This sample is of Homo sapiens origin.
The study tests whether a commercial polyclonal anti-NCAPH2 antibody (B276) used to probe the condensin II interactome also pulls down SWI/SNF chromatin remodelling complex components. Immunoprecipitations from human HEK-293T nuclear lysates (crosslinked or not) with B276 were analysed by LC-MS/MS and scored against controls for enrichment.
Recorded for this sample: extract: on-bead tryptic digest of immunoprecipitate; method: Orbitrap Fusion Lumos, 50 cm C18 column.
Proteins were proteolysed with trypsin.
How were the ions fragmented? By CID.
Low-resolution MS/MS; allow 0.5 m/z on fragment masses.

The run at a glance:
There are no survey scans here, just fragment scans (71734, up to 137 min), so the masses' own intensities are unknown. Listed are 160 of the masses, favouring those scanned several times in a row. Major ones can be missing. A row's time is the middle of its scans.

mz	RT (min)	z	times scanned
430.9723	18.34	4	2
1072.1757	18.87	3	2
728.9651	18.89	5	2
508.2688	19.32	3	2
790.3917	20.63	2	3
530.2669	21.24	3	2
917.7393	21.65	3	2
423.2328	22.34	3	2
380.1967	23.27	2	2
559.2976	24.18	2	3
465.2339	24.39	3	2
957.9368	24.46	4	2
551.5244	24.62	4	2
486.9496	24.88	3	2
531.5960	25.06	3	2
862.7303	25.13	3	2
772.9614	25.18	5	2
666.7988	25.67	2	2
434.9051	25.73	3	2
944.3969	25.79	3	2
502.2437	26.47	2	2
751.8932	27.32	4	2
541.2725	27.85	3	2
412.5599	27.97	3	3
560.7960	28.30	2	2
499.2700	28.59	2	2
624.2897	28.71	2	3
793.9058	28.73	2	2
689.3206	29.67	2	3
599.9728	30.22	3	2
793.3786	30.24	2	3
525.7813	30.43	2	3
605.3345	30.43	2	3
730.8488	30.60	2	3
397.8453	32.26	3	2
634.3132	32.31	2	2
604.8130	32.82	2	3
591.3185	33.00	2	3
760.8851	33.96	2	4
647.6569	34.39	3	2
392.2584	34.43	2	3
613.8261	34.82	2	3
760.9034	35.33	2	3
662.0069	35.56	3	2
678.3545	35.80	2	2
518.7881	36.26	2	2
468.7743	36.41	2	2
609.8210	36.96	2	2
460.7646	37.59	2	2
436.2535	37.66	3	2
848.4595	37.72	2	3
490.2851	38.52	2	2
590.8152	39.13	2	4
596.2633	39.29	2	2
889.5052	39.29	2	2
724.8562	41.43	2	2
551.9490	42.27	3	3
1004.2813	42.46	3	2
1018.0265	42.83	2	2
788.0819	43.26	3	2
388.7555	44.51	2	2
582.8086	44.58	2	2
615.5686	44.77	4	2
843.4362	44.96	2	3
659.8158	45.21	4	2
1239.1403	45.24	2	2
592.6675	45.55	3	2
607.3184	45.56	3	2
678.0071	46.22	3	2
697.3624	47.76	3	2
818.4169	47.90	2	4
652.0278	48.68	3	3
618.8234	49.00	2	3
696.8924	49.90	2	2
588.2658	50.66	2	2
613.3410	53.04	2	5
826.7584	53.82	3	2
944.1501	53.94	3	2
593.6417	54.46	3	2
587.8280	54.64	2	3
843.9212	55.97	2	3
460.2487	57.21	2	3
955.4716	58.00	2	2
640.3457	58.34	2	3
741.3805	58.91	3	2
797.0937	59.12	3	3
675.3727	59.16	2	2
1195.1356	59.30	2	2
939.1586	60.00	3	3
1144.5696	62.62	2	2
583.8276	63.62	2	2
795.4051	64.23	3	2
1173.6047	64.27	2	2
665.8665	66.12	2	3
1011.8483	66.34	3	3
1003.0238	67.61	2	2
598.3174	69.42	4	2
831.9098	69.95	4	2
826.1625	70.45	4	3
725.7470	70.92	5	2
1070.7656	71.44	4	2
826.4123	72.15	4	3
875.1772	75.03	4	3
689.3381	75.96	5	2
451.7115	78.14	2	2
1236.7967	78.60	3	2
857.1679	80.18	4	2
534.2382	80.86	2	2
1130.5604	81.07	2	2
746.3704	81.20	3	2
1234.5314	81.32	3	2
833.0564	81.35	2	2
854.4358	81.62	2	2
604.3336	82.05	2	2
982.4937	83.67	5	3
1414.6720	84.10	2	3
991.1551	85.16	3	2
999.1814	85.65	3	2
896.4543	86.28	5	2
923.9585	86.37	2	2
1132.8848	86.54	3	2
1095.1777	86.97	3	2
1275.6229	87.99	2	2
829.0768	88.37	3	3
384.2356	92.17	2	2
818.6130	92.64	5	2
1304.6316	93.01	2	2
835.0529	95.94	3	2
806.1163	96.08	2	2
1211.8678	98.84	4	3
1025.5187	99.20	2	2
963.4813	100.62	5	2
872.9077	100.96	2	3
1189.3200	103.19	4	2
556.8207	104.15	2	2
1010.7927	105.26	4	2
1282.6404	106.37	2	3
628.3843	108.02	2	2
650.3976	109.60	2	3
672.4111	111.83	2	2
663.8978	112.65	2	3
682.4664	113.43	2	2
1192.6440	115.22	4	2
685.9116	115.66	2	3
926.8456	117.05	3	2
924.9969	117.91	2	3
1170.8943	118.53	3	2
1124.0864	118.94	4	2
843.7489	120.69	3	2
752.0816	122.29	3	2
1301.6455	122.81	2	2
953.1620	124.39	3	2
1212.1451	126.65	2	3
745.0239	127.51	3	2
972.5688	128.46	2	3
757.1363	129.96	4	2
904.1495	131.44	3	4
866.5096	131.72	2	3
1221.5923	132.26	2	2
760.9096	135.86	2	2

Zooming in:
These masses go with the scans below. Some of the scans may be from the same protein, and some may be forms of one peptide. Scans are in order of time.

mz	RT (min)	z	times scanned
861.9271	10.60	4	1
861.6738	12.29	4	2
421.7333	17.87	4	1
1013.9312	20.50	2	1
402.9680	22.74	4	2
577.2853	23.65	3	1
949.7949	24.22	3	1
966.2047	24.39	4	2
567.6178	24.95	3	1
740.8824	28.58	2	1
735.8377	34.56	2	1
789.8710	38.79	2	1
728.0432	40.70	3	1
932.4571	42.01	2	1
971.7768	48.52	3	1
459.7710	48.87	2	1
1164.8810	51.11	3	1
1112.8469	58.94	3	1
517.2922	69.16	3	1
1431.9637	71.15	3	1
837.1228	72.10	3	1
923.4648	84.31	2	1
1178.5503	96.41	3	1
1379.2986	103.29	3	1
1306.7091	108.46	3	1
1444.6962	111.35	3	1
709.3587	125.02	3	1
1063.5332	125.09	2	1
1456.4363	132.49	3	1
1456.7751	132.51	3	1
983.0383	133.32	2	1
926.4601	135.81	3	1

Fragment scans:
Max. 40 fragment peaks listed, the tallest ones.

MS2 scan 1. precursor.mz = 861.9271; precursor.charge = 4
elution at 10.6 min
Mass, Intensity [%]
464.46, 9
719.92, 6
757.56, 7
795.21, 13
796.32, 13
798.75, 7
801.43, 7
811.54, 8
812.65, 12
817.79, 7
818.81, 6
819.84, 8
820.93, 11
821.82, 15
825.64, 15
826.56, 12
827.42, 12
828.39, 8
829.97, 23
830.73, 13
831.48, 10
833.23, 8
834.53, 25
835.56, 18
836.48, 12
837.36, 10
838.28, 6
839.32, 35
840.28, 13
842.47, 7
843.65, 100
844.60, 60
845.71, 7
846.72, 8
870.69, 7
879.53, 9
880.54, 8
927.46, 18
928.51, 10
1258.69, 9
Leading candidate: no reliable match

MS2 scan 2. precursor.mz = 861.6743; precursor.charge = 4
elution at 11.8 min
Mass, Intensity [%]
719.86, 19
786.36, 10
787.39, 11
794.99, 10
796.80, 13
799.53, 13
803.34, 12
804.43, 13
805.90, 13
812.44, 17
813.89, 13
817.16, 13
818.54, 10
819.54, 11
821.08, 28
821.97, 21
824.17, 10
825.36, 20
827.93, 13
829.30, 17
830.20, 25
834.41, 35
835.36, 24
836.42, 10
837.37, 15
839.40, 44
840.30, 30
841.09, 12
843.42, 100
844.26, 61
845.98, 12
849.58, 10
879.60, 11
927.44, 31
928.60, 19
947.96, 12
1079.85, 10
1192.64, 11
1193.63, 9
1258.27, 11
Leading candidate: QSFLLDKPQDLSISIFSCDPDFEVKTEGER, probability 90%
Protein: Metastasis-associated in colon cancer protein 1 (MACC1, Q6ZN28)
Peak labels: [(818.54, "y7"), (834.41, "b15-H2O++"), (839.40, "y22+++"), (843.42, "b15++"), (927.44, "y16-H2O++"), (1258.27, "y22++")]

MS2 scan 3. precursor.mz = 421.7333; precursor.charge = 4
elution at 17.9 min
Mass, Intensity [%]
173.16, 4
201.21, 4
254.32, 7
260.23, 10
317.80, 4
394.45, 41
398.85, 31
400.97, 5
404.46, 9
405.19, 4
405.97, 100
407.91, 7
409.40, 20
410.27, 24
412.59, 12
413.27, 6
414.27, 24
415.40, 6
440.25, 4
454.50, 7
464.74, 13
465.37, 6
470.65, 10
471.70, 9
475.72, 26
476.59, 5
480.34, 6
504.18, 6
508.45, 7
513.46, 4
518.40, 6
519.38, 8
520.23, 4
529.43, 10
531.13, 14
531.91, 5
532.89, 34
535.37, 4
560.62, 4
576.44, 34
Leading candidate: CRPLQFQPSKSHKK, probability 35%
Protein: Arginyl-tRNA--protein transferase 1 (ATE1, O95260), if the peptide is right
Peak labels: [(260.23, "b2"), (394.45, "y3-H2O"), (405.97, "y10+++"), (412.59, "y3"), (470.65, "y8++ or b4"), (529.43, "b9++")]

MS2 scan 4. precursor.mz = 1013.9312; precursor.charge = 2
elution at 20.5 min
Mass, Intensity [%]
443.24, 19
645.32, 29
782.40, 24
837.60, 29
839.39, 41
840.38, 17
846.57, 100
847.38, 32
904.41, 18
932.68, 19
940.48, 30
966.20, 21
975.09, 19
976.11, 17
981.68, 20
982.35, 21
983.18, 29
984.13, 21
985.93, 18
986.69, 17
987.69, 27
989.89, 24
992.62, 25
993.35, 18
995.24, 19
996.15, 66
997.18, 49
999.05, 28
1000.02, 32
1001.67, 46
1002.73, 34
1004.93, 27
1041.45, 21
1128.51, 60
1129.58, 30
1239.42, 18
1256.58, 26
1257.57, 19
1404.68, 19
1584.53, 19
Leading candidate: YGDGGSSFQSTTGHCVHMR, probability 90%
Protein: Heterogeneous nuclear ribonucleoprotein H2 (HNRNPH2, P55795)
Peak labels: [(443.24, "y3"), (645.32, "y5"), (782.40, "y6"), (837.60, "y16-H2O++"), (839.39, "y7"), (840.38, "y7 13C"), (846.57, "y16++"), (932.68, "y18++"), (940.48, "y8"), (1004.93, "parent-H2O++"), (1041.45, "y9"), (1128.51, "y10"), (1129.58, "y10 13C"), (1256.58, "y11"), (1257.57, "y11 13C"), (1584.53, "b16")]

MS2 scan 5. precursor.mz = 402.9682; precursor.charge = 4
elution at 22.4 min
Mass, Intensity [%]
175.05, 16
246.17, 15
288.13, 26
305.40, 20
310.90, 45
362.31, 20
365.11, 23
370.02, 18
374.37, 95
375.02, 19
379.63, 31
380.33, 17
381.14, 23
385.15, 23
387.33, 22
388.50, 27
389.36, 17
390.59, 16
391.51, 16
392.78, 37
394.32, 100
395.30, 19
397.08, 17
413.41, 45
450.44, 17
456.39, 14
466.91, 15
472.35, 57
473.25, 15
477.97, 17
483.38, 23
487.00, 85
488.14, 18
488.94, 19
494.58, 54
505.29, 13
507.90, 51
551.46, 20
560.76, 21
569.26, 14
Leading candidate: KIHEEFSEHALLR, probability 99%
Protein: Exosome complex exonuclease RRP44 (DIS3, Q9Y2L1)
Peak labels: [(175.05, "y1"), (288.13, "y2"), (370.02, "y6++"), (392.78, "b6++"), (413.41, "y7++"), (472.35, "y4"), (473.25, "y4 13C"), (487.00, "y8++"), (494.58, "y12+++"), (551.46, "y9++"), (569.26, "b9++")]

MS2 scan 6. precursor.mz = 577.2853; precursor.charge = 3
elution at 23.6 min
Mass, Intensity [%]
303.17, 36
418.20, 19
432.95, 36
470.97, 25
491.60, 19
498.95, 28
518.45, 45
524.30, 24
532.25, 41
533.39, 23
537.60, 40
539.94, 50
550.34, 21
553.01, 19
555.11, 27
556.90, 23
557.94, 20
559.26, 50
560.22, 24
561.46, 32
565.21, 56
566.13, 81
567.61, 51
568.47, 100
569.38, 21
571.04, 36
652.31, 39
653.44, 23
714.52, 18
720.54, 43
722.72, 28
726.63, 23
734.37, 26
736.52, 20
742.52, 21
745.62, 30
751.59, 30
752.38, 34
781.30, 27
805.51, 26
Leading candidate: VEKYTISQEAYDQR, probability 99%
Protein: Tubulin-folding cofactor B (TBCB, Q99426)
Peak labels: [(303.17, "y2"), (418.20, "y3"), (498.95, "y8++"), (539.94, "b9++"), (555.11, "y9++"), (652.31, "y5"), (714.52, "b12++"), (734.37, "b6"), (742.52, "y12-H2O++"), (751.59, "y12++"), (781.30, "y6")]

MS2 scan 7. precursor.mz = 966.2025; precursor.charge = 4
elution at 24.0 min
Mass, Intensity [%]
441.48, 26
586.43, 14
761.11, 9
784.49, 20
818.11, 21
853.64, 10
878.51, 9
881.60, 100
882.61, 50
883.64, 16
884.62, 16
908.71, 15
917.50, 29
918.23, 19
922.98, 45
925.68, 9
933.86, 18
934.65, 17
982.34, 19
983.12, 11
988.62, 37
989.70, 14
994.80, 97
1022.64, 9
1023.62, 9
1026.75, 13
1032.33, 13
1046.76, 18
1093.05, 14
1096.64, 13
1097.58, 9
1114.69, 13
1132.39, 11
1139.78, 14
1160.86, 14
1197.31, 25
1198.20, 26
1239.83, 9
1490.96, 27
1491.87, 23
Leading candidate: N[+0.9840]RPGLSYHYAHSHLAEEEGEDKEDSQPPTPVSQR, probability 45%; or NRPGLSYHYAHSHLAEEEGEDKEDSQPPTPVSQR at M+1, probability 30%; or NR[+0.9840]PGLSYHYAHSHLAEEEGEDKEDSQPPTPVSQR, probability 5%
Protein: Zinc finger protein ubi-d4 (DPF2, Q92785), if the peptide is right
Peak labels for the leading candidate: [(441.48, "y8++"), (586.43, "y5"), (784.49, "y7"), (818.11, "b14++"), (853.64, "b15++"), (881.60, "y8"), (882.61, "y8 13C"), (884.62, "b23+++"), (918.23, "b16++"), (922.98, "b24+++"), (982.34, "b17++"), (988.62, "b26-H2O+++"), (994.80, "b26+++"), (1093.05, "b29+++"), (1096.64, "y10"), (1097.58, "y10 13C"), (1114.69, "y20++"), (1239.83, "y22++")]

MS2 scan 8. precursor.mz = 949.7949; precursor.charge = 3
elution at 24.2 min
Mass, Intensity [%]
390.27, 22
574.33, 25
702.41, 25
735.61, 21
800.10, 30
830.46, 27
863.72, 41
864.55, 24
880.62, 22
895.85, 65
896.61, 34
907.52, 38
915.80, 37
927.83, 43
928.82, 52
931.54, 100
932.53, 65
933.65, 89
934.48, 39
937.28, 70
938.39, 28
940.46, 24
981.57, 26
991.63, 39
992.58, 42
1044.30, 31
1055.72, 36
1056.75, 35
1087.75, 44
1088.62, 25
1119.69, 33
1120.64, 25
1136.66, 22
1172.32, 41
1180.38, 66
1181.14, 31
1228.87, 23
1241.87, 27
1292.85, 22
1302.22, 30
Leading candidate: unassigned

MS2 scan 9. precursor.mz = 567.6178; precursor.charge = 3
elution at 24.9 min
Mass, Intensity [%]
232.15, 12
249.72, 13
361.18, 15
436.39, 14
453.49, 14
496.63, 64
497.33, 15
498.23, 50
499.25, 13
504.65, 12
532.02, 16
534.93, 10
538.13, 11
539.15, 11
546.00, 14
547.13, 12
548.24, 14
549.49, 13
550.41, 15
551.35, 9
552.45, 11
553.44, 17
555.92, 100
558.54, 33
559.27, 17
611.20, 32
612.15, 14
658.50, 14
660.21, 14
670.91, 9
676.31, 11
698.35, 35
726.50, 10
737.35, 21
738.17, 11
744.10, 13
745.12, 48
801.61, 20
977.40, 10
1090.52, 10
Leading candidate: VDENRSEFLLHEGR, probability 99%
Protein: AT-rich interactive domain-containing protein 1B (ARID1B, Q8NFD5)
Peak labels: [(232.15, "y2"), (249.72, "y4++"), (361.18, "y3"), (436.39, "y7++"), (453.49, "y11+++"), (496.63, "y12+++"), (498.23, "y4"), (499.25, "y4 13C"), (534.93, "y13+++"), (546.00, "b9++"), (611.20, "y5"), (612.15, "y5 13C"), (726.50, "b12-H2O++"), (744.10, "y12++"), (801.61, "y13++"), (977.40, "b8"), (1090.52, "b9")]

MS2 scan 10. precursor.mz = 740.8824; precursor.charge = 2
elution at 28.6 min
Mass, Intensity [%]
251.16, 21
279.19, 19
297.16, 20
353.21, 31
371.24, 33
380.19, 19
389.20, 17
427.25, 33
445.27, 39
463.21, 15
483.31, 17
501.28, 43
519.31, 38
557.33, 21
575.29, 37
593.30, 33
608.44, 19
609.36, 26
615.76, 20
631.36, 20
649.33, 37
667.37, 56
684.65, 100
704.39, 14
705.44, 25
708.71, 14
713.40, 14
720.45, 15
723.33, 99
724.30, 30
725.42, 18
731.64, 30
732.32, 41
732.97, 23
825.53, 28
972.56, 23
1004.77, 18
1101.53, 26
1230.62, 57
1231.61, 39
Leading candidate: IHEEFSEHALLR, probability 99%
Protein: Exosome complex exonuclease RRP44 (DIS3, Q9Y2L1)
Peak labels: [(251.16, "b2"), (380.19, "b3"), (609.36, "y5"), (615.76, "y10++"), (684.65, "y11++"), (720.45, "y6-H2O"), (732.32, "parent-H2O++"), (825.53, "y7"), (972.56, "y8"), (1101.53, "y9"), (1230.62, "y10"), (1231.61, "y10 13C")]

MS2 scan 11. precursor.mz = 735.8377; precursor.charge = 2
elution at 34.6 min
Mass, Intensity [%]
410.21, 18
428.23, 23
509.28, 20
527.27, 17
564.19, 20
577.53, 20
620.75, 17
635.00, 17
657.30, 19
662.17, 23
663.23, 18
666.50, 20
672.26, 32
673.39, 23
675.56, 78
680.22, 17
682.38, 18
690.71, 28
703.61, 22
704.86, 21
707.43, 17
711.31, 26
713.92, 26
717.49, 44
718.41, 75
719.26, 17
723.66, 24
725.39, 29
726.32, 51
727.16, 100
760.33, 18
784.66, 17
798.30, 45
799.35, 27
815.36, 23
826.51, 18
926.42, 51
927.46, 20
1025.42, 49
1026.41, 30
Leading candidate: GTTSVVQSFNRGDC, probability 90%
Peak labels: [(428.23, "b5-H2O"), (527.27, "b6-H2O"), (564.19, "y5"), (675.56, "b13++"), (707.43, "y13++"), (711.31, "y6"), (727.16, "parent-H2O++"), (760.33, "b8"), (798.30, "y7"), (799.35, "y7 13C"), (926.42, "y8"), (927.46, "y8 13C"), (1025.42, "y9"), (1026.41, "y9 13C")]

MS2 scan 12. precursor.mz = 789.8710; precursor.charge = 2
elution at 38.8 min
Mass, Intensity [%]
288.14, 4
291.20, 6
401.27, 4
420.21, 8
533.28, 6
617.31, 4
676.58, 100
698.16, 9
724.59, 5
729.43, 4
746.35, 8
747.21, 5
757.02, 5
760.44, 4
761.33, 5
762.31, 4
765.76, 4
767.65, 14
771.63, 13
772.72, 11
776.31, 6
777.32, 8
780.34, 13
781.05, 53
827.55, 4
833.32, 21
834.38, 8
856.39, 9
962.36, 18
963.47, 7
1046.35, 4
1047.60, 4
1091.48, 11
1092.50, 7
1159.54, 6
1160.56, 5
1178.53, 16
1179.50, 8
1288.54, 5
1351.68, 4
Leading candidate: LACLSEEGNEIESGK, probability 90%
Protein: Exosome complex exonuclease RRP44 (DIS3, Q9Y2L1)
Peak labels: [(288.14, "b3"), (291.20, "y3"), (401.27, "b4"), (420.21, "y4"), (533.28, "y5"), (617.31, "b6"), (698.16, "y13++"), (746.35, "b7"), (776.31, "y7"), (781.05, "parent-H2O++"), (833.32, "y8"), (834.38, "y8 13C"), (962.36, "y9"), (963.47, "y9 13C"), (1046.35, "b10"), (1091.48, "y10"), (1092.50, "y10 13C"), (1159.54, "b11"), (1178.53, "y11"), (1179.50, "y11 13C"), (1288.54, "b12")]

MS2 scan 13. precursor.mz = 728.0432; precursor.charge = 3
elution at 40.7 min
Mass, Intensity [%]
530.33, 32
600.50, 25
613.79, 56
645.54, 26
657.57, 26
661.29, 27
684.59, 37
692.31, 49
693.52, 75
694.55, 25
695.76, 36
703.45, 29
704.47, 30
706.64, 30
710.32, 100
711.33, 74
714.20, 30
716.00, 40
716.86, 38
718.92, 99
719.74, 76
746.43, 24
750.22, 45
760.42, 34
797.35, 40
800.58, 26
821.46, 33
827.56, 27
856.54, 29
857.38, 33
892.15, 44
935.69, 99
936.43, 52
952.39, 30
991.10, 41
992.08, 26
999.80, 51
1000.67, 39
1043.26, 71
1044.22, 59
Leading candidate: none found

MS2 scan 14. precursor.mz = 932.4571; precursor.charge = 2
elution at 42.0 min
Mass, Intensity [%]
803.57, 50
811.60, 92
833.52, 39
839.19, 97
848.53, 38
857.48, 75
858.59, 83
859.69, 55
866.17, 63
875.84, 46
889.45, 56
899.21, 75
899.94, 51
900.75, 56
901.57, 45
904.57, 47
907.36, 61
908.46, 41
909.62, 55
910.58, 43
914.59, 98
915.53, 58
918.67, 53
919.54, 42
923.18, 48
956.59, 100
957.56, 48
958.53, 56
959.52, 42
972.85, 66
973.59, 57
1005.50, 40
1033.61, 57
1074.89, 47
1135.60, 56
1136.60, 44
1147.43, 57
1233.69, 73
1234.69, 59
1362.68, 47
Leading candidate: GEAGWEGGYPEIVKENK at M+1, probability 70%
Protein: RNA cytosine C(5)-methyltransferase NSUN2 (NSUN2, Q08J23), if the peptide is right
Peak labels: [(803.57, "y14++"), (839.19, "y15++"), (907.36, "b9"), (908.46, "b9 13C"), (923.18, "parent-H2O++"), (956.59, "y8"), (957.56, "y8 13C"), (1233.69, "y11"), (1234.69, "y11 13C"), (1362.68, "y12")]

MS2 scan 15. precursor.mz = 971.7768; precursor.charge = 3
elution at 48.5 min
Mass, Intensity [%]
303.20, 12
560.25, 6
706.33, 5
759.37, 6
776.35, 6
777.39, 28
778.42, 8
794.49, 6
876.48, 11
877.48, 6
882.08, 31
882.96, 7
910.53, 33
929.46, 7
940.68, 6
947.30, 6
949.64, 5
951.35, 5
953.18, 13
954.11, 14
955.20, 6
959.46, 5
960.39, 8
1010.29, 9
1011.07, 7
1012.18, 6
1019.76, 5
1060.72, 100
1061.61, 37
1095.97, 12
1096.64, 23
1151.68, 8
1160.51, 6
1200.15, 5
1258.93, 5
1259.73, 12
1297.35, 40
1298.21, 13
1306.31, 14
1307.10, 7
Leading candidate: QGPGGPTQAPPYPGMNRTDDMMVPDQR, probability 90%
Protein: AT-rich interactive domain-containing protein 1B (ARID1B, Q8NFD5)
Peak labels: [(303.20, "y2"), (706.33, "b8-NH3"), (777.39, "b9-NH3"), (778.42, "b9-NH3 13C"), (794.49, "b9"), (876.48, "y7"), (877.48, "y7 13C"), (882.08, "y15++"), (910.53, "y25+++"), (929.46, "y26+++"), (953.18, "b19-H2O++"), (1019.76, "b20++"), (1060.72, "y18++"), (1095.97, "y19++"), (1151.68, "b12"), (1200.15, "b23++"), (1297.35, "b25-H2O++"), (1306.31, "b25++")]

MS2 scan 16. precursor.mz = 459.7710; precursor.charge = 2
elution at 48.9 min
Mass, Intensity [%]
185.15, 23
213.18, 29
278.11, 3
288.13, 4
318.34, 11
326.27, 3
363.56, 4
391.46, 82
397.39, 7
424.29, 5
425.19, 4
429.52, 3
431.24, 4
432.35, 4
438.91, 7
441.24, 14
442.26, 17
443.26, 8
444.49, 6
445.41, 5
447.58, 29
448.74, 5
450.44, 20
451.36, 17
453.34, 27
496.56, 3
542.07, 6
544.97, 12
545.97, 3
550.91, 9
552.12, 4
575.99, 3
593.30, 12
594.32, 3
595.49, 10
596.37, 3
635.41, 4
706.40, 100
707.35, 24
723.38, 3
Leading candidate: LVLETLCK, probability 85%
Protein: AT-rich interactive domain-containing protein 1B (ARID1B, Q8NFD5)
Peak labels: [(185.15, "a2"), (213.18, "b2"), (326.27, "b3"), (593.30, "y5"), (594.32, "y5 13C"), (706.40, "y6"), (707.35, "y6 13C")]

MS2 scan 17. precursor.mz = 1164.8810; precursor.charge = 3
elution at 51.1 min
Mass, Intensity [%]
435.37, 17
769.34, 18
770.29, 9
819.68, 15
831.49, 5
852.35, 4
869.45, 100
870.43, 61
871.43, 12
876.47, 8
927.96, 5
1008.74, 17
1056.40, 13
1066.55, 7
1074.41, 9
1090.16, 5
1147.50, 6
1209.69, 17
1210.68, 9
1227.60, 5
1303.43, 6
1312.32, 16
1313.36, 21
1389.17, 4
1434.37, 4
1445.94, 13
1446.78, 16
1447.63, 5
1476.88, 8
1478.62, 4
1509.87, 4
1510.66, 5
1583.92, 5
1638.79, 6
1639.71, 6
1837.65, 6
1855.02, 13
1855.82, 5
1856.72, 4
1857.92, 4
Leading candidate: LNVFKNDQDTWDYTNPNLSGQGDPGSNPNKR at M+1, probability 40%; or LNVFKNDQDTWDYTNPNLSGQGDPGSNPN[+0.9840]KR, probability 10%; or LNVFKNDQDTWDYTNPNLSGQ[+0.9840]GDPGSNPNKR, probability 10%; or LNVFKNDQDTWDYTNPN[+0.9840]LSGQGDPGSNPNKR, probability 10%
Protein: Heterogeneous nuclear ribonucleoprotein L (HNRNPL, P14866), if the peptide is right
Peak labels for the leading candidate: [(435.37, "y8++"), (819.68, "y16++"), (831.49, "b7"), (852.35, "y8-NH3"), (869.45, "y8"), (870.43, "y8 13C"), (876.47, "y17++"), (927.96, "b15++"), (1008.74, "y19++"), (1056.40, "b9-H2O"), (1074.41, "b9"), (1090.16, "b18++"), (1147.50, "a10"), (1209.69, "y22++"), (1312.32, "b23++"), (1313.36, "y13"), (1445.94, "y26++"), (1476.88, "b12"), (1509.87, "y27++"), (1855.02, "b15"), (1855.82, "b15 13C")]

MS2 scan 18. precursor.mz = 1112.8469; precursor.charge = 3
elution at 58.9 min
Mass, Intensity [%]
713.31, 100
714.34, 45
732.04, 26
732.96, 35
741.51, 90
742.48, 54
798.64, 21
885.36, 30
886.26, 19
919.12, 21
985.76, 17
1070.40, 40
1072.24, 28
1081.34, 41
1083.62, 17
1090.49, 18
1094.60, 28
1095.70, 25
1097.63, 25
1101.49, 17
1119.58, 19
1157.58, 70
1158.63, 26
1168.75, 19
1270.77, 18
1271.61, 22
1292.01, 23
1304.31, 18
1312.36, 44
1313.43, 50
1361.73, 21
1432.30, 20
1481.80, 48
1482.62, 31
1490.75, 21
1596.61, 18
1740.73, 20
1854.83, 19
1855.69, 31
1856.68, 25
Leading candidate: LNVFKNDQDTWDYTNPNLSGQGDPGSNPNK at M+1, probability 55%; or LNVFKNDQDTWDYTN[+0.9840]PNLSGQGDPGSNPNK, probability 20%; or LNVFKNDQDTWDYTNPN[+0.9840]LSGQGDPGSNPNK, probability 10%
Protein: Heterogeneous nuclear ribonucleoprotein L (HNRNPL, P14866)
Peak labels for the leading candidate: [(713.31, "y7"), (714.34, "y7 13C"), (741.51, "y15++"), (798.64, "y16++"), (885.36, "y9"), (886.26, "y9 13C"), (919.12, "b15-H2O++"), (1070.40, "y11"), (1072.24, "y20-H2O++"), (1081.34, "y20++"), (1090.49, "b18++"), (1157.58, "y12"), (1158.63, "y12 13C"), (1270.77, "y13"), (1312.36, "b23++"), (1361.73, "b11"), (1481.80, "y15"), (1482.62, "y15 13C"), (1740.73, "b14"), (1854.83, "b15")]

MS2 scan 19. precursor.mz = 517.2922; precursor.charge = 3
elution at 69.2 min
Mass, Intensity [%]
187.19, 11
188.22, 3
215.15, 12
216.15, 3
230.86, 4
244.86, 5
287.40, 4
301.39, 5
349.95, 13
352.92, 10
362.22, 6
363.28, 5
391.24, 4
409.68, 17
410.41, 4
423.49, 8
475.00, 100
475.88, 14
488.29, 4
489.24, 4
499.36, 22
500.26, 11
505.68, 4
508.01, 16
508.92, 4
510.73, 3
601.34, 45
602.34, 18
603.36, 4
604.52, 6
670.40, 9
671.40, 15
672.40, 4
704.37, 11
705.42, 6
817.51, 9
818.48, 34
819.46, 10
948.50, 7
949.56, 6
Leading candidate: FPPKMNHPDLLIK, probability 40%; or RFSPIPFPPLSYK at M+1, probability 30%
Protein: Terminal uridylyltransferase 4 (TUT4, Q5TAX3), if the peptide is right
Peak labels for the leading candidate: [(187.19, "y3++"), (475.00, "b8++ or y8++"), (601.34, "y5 or b5"), (817.51, "y7-H2O"), (818.48, "y7-NH3"), (819.46, "y7-NH3 13C")]

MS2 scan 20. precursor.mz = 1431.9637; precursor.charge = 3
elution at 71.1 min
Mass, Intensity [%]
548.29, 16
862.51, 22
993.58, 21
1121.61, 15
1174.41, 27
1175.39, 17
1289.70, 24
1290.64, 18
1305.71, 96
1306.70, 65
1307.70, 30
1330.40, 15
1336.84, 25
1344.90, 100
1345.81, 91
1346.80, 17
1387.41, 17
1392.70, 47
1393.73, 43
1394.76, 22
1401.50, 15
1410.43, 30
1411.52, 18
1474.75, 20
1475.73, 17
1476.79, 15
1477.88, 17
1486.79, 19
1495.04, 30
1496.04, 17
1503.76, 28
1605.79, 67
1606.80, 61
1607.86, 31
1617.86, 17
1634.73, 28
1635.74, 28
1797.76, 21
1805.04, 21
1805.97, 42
Leading candidate: KVPGSSEPFMTQGQMPNSSMQDMYNQSPSGAMSNLGMGQR at M+1, probability 65%; or KVPGSSEPFMTQGQMPN[+0.9840]SSMQDMYNQSPSGAMSNLGMGQR, probability 10%; or KVPGSSEPFMTQGQMPNSSMQ[+0.9840]DMYNQSPSGAMSNLGMGQR, probability 5%
Protein: AT-rich interactive domain-containing protein 1B (ARID1B, Q8NFD5), if the peptide is right
Peak labels for the leading candidate: [(548.29, "y5"), (862.51, "y8"), (993.58, "y9"), (1121.61, "y11"), (1289.70, "b12"), (1290.64, "b12 13C"), (1305.71, "y13"), (1306.70, "y13 13C"), (1330.40, "b24++"), (1344.90, "y25++"), (1387.41, "b25++"), (1392.70, "y14"), (1393.73, "y14 13C"), (1410.43, "y26++"), (1474.75, "b14"), (1475.73, "b14 13C"), (1495.04, "b27++"), (1503.76, "y15-NH3"), (1605.79, "b15"), (1606.80, "b15 13C"), (1634.73, "y16"), (1635.74, "y16 13C"), (1797.76, "y17"), (1805.04, "y33++")]

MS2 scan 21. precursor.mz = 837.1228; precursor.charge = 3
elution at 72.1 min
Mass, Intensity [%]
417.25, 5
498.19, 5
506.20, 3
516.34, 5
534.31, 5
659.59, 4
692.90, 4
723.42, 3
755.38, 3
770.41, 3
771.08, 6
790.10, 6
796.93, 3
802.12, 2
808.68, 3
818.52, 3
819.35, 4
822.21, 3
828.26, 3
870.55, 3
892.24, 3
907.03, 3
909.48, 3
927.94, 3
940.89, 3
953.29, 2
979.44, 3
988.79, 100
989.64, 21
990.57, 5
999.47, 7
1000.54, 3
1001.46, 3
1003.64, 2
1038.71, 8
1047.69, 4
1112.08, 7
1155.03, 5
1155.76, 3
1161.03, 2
Leading candidate: SLSFVPGNDAEMSKHPGLVLILGK, probability 90%
Protein: AT-rich interactive domain-containing protein 1B (ARID1B, Q8NFD5)
Peak labels: [(417.25, "b4-H2O"), (516.34, "b5-H2O"), (534.31, "b5"), (909.48, "y9"), (988.79, "y19++")]

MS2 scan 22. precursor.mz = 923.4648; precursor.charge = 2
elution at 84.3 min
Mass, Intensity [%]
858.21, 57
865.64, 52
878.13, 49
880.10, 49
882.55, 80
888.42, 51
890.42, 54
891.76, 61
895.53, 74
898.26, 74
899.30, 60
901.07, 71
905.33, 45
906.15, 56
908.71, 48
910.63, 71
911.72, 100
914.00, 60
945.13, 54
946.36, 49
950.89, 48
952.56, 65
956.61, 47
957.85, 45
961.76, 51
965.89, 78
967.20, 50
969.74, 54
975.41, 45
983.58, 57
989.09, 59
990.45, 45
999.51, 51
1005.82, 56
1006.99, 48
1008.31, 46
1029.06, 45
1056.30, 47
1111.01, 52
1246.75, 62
Leading candidate: no reliable match

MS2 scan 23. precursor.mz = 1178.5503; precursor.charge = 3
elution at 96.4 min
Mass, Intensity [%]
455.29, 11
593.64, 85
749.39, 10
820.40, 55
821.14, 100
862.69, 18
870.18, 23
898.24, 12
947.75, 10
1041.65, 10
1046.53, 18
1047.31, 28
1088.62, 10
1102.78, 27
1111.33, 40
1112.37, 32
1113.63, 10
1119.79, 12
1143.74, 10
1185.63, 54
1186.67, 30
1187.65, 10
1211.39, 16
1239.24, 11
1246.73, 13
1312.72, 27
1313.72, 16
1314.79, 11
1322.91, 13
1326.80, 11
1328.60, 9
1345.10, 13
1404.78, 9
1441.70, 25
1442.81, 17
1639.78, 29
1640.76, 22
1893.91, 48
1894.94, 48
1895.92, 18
Leading candidate: LGLGIDEDEVAAEEPN[+0.9840]AAVPDEIPPLEGDEDASR, probability 60%
Protein: Heat shock protein HSP 90-beta (HSP90AB1, P08238), if the peptide is right
Peak labels: [(593.64, "y11++"), (749.39, "y7"), (820.40, "y15++"), (870.18, "y16++"), (1041.65, "b10"), (1047.31, "y20++"), (1088.62, "y10"), (1102.78, "y21-H2O++"), (1111.33, "y21++"), (1185.63, "y11"), (1186.67, "y11 13C"), (1211.39, "y23++"), (1312.72, "b13"), (1313.72, "b13 13C"), (1328.60, "b26++"), (1441.70, "b14"), (1442.81, "b14 13C"), (1639.78, "y15"), (1640.76, "y15 13C")]

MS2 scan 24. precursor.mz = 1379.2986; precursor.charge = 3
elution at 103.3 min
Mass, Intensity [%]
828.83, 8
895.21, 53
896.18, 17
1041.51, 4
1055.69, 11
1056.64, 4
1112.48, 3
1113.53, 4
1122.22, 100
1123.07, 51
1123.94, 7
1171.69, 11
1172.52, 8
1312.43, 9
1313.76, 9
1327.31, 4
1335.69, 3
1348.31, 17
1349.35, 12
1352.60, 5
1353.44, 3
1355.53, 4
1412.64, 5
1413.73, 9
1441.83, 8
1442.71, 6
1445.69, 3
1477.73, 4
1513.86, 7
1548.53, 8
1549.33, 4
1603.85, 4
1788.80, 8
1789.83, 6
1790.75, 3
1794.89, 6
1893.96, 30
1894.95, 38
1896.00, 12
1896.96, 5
Leading candidate: LGLGIDEDEVAAEEPNAAVPDEIPPLEGDEDASRMEEVD, probability 60%
Protein: Heat shock protein HSP 90-beta (HSP90AB1, P08238), if the peptide is right
Peak labels: [(895.21, "y16++"), (1041.51, "b10"), (1112.48, "b11"), (1122.22, "y20++"), (1171.69, "y21++"), (1348.31, "y25++"), (1352.60, "y12"), (1353.44, "y12 13C"), (1413.73, "a14"), (1441.83, "b14"), (1442.71, "b14 13C"), (1788.80, "y16"), (1789.83, "y16 13C"), (1794.89, "b18"), (1893.96, "b19"), (1894.95, "b19 13C")]

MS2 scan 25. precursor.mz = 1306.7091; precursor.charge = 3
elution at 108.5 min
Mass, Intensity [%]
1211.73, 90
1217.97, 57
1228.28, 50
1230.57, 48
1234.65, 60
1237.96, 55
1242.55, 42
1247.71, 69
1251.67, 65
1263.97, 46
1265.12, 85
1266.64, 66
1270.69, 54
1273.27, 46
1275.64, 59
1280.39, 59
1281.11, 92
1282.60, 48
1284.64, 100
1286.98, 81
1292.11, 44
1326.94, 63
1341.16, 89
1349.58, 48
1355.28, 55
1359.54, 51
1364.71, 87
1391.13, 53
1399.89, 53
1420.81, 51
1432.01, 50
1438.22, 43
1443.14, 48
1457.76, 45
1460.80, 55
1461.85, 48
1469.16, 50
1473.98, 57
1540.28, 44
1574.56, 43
Leading candidate: no reliable match

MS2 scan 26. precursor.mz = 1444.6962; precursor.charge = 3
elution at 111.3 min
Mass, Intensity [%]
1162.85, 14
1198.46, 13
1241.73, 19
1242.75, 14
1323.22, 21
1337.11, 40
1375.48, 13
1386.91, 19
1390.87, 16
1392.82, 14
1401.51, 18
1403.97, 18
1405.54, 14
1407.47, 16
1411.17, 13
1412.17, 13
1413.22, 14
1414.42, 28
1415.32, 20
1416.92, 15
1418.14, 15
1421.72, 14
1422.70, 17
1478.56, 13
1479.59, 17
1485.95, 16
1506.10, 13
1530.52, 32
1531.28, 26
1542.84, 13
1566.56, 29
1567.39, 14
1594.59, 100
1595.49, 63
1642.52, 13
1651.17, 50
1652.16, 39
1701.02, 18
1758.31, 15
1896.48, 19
Leading candidate: QALVEFEDVLGACNAVNYAADN[+0.9840]QIYIAGHPAFVNYSTSQK, probability 30%; or QALVEFEDVLGACNAVN[+0.9840]YAADNQIYIAGHPAFVNYSTSQK, probability 15%; or QALVEFEDVLGACNAVNYAADNQ[+0.9840]IYIAGHPAFVNYSTSQK, probability 15%; or QALVEFEDVLGACNAVNYAADNQIYIAGHPAFVN[+0.9840]YSTSQK, probability 10%
Protein: Heterogeneous nuclear ribonucleoprotein L (HNRNPL, P14866), if the peptide is right
Peak labels for the leading candidate: [(1198.46, "y22++"), (1241.73, "y11"), (1242.75, "y11 13C"), (1337.11, "y24++"), (1375.48, "b13"), (1386.91, "y25++"), (1479.59, "y27++"), (1530.52, "y28++"), (1566.56, "y29++"), (1594.59, "y30++ or b30++"), (1651.17, "y31++"), (1701.02, "y32++"), (1758.31, "y33++"), (1896.48, "y35++")]

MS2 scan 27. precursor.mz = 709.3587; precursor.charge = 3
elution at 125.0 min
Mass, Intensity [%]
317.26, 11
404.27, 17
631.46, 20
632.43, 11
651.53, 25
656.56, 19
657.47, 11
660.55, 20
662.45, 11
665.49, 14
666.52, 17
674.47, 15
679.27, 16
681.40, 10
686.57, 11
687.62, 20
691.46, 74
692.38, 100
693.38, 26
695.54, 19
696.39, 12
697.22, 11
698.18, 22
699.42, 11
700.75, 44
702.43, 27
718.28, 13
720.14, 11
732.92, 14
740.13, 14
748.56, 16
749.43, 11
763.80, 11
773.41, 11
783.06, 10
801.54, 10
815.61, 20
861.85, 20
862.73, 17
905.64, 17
Leading candidate: ETNSMVEEFMLLANISVAK, probability 90%
Protein: Exosome complex exonuclease RRP44 (DIS3, Q9Y2L1)
Peak labels: [(317.26, "y3"), (404.27, "y4"), (631.46, "y6"), (656.56, "b11++"), (662.45, "b6"), (702.43, "y7"), (732.92, "y13++"), (748.56, "b13++"), (773.41, "b7-H2O or y14-H2O++"), (815.61, "y8"), (861.85, "b15++"), (905.64, "b16++")]

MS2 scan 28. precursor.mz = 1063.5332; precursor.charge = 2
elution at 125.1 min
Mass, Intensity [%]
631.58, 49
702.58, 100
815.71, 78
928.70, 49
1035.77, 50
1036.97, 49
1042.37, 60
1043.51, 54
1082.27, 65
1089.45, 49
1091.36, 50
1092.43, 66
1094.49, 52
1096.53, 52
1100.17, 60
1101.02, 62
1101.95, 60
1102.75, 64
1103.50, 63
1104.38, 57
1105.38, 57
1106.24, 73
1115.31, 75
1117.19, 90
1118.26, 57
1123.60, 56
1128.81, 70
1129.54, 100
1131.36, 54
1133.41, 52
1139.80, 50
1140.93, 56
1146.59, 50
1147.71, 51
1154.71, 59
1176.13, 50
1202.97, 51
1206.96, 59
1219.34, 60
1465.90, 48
Same neutral mass as scan 27, at another charge and at about the same time. The peaks in common include that scan's y6, y7 and y8.
Leading candidate: ETNSMVEEFMLLANISVAK, probability 90%
Protein: Exosome complex exonuclease RRP44 (DIS3, Q9Y2L1)
Peak labels: [(631.58, "y6"), (702.58, "y7"), (815.71, "y8"), (928.70, "y9"), (1206.96, "y11")]

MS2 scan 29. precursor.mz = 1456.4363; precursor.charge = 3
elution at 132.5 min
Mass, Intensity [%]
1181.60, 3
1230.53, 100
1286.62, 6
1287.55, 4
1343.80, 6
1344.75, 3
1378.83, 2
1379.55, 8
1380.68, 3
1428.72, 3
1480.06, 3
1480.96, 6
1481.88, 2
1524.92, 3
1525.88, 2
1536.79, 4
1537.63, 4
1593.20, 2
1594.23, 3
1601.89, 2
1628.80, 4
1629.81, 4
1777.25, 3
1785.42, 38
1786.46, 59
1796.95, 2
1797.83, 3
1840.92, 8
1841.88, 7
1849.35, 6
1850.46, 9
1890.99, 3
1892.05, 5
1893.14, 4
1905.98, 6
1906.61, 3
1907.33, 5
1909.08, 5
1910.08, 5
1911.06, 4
Leading candidate: ELSVQLQPTDALLCVANLPPSLTQQQ[+0.9840]FEELVRPFGSLER, probability 10%; or ELSVQLQPTDALLCVANLPPSLTQQ[+0.9840]QFEELVRPFGSLER, probability 10%; or ELSVQLQPTDALLCVANLPPSLTQ[+0.9840]QQFEELVRPFGSLER, probability 10%
Protein: Isoform 2 of Ribonucleoprotein PTB-binding 1 (RAVER1, Q8IY67-2) (or a close relative), if the peptide is right
Peak labels for the leading candidate: [(1181.60, "y20++"), (1230.53, "y21++"), (1343.80, "y23++"), (1428.72, "y25++"), (1536.79, "y27++"), (1785.42, "y32++"), (1890.99, "b18-H2O"), (1892.05, "b18-NH3"), (1893.14, "b18-NH3 13C"), (1905.98, "y34++"), (1909.08, "b18"), (1910.08, "b18 13C")]

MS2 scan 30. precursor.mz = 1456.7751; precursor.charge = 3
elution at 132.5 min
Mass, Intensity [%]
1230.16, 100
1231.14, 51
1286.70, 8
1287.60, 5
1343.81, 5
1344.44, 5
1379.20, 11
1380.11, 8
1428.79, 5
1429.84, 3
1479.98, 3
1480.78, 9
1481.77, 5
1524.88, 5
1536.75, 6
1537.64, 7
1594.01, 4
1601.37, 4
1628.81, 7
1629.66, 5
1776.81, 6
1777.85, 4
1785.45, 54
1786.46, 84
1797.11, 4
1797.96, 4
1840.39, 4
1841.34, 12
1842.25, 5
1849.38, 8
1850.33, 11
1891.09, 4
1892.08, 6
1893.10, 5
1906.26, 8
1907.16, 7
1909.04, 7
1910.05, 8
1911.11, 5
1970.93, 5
Leading candidate: ELSVQLQPTDALLCVANLPPSLTQQ[+0.9840]QFEELVRPFGSLER at M+1, probability 10%; or ELSVQLQPTDALLCVANLPPSLTQQQ[+0.9840]FEELVRPFGSLER at M+1, probability 10%; or ELSVQLQPTDALLCVANLPPSLTQ[+0.9840]QQFEELVRPFGSLER at M+1, probability 10%
Protein: Isoform 2 of Ribonucleoprotein PTB-binding 1 (RAVER1, Q8IY67-2) (or a close relative), if the peptide is right
Peak labels for the leading candidate: [(1230.16, "y21++"), (1286.70, "y22++"), (1343.81, "y23++"), (1379.20, "y24++"), (1428.79, "y25++"), (1536.75, "y27++"), (1628.81, "y29++"), (1785.45, "y32++"), (1849.38, "y33++"), (1891.09, "b18-H2O"), (1892.08, "b18-NH3"), (1893.10, "b18-NH3 13C"), (1906.26, "y34++"), (1909.04, "b18"), (1910.05, "b18 13C")]

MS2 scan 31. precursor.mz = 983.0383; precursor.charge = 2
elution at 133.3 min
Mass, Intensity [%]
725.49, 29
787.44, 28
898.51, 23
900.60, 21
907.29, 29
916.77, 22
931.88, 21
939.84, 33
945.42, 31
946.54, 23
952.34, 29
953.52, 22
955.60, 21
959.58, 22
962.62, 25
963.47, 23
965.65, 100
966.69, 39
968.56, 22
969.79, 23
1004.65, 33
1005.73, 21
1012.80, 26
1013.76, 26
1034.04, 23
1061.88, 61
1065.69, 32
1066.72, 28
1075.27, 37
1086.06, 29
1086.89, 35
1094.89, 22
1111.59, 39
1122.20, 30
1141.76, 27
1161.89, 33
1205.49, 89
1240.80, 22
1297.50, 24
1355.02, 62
Leading candidate: [+42.0106]-AAVVENVVKLLGEQYYK, probability 90%
Protein: Zinc finger protein ubi-d4 (DPF2, Q92785)
Peak labels: [(725.49, "b7"), (787.44, "y6"), (900.60, "y7"), (1065.69, "b10"), (1141.76, "y9"), (1240.80, "y10")]

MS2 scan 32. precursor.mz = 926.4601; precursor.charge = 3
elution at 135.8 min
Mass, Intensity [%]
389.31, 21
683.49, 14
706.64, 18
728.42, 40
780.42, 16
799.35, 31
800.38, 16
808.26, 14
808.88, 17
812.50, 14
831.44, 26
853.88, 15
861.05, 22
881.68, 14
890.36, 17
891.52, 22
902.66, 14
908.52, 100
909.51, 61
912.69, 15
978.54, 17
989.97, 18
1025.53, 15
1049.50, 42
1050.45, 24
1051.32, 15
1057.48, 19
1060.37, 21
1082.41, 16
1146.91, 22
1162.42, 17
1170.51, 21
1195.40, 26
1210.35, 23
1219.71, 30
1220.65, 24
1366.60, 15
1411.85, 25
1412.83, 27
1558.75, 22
Leading candidate: [+42.0106]-SASAQQLAEELQIFGLDCEEALIEK, probability 90%
Protein: DNA polymerase alpha subunit B (POLA2, Q14181)
Peak labels: [(389.31, "y3"), (706.64, "b13++"), (728.42, "b7"), (799.35, "b8"), (800.38, "b8 13C"), (808.88, "b15++"), (831.44, "y7"), (861.05, "y15++"), (989.97, "y17++"), (1025.53, "y18++"), (1049.50, "y9"), (1050.45, "y9 13C"), (1057.48, "b10"), (1082.41, "y19++"), (1162.42, "y10"), (1170.51, "b11"), (1195.40, "b22++"), (1210.35, "y21++"), (1219.71, "y11"), (1220.65, "y11 13C"), (1366.60, "y12"), (1411.85, "b13"), (1412.83, "b13 13C"), (1558.75, "b14")]

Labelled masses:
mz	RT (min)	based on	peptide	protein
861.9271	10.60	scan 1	unknown	-
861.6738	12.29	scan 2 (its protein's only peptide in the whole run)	QSFLLDKPQDLSISIFSCDPDFEVKTEGER	MACC1 (rests on one peptide)
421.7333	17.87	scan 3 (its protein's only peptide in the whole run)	CRPLQFQPSKSHKK (only a guess)	ATE1, if the peptide is right (rests on one peptide)
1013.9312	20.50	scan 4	YGDGGSSFQSTTGHCVHMR	HNRNPH2
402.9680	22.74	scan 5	KIHEEFSEHALLR	DIS3
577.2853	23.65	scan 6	VEKYTISQEAYDQR	TBCB
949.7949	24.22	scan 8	unknown	-
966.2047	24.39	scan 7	N[+0.9840]RPGLSYHYAHSHLAEEEGEDKEDSQPPTPVSQR (only a guess)	DPF2, if the peptide is right
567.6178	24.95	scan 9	VDENRSEFLLHEGR	ARID1B
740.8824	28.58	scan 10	IHEEFSEHALLR	DIS3
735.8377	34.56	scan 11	GTTSVVQSFNRGDC	-
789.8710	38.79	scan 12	LACLSEEGNEIESGK	DIS3
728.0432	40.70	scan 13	unknown	-
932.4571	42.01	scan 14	GEAGWEGGYPEIVKENK at M+1 (uncertain)	NSUN2, if the peptide is right
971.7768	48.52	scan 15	QGPGGPTQAPPYPGMNRTDDMMVPDQR	ARID1B
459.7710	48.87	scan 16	LVLETLCK	ARID1B
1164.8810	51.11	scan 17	LNVFKNDQDTWDYTNPNLSGQGDPGSNPNKR at M+1 (only a guess)	HNRNPL, if the peptide is right
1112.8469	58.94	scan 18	LNVFKNDQDTWDYTNPNLSGQGDPGSNPNK at M+1 (modification uncertain)	HNRNPL
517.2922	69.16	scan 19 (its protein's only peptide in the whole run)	FPPKMNHPDLLIK (only a guess)	TUT4, if the peptide is right (rests on one peptide)
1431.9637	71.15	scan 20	KVPGSSEPFMTQGQMPNSSMQDMYNQSPSGAMSNLGMGQR at M+1 (uncertain)	ARID1B, if the peptide is right
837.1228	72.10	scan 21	SLSFVPGNDAEMSKHPGLVLILGK	ARID1B
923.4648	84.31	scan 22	unknown	-
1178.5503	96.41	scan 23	LGLGIDEDEVAAEEPN[+0.9840]AAVPDEIPPLEGDEDASR (uncertain)	HSP90AB1, if the peptide is right
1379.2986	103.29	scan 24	LGLGIDEDEVAAEEPNAAVPDEIPPLEGDEDASRMEEVD (uncertain)	HSP90AB1, if the peptide is right
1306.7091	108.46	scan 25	unknown	-
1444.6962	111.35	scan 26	QALVEFEDVLGACNAVNYAADN[+0.9840]QIYIAGHPAFVNYSTSQK (only a guess)	HNRNPL, if the peptide is right
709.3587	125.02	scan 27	ETNSMVEEFMLLANISVAK	DIS3
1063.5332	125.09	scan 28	ETNSMVEEFMLLANISVAK	DIS3
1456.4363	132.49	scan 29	ELSVQLQPTDALLCVANLPPSLTQQQ[+0.9840]FEELVRPFGSLER (only a guess)	RAVER1 (or a close relative), if the peptide is right
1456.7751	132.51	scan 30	ELSVQLQPTDALLCVANLPPSLTQQ[+0.9840]QFEELVRPFGSLER at M+1 (only a guess)	RAVER1 (or a close relative), if the peptide is right
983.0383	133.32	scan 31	[+42.0106]-AAVVENVVKLLGEQYYK	DPF2
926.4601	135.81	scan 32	[+42.0106]-SASAQQLAEELQIFGLDCEEALIEK	POLA2

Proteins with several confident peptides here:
- Scans 5, 10, 12, 27 and 28: 4 peptides of Exosome complex exonuclease RRP44 (DIS3, Q9Y2L1). These scans cover residues 211-225 and 658-689 of its 958 residues.
- Scans 9, 15, 16 and 21: 4 peptides of AT-rich interactive domain-containing protein 1B (ARID1B, Q8NFD5). These scans cover residues 1549-1575, 2024-2047, 2151-2158 and 2278-2291 of its 2319 residues. Scan 20 may belong here too.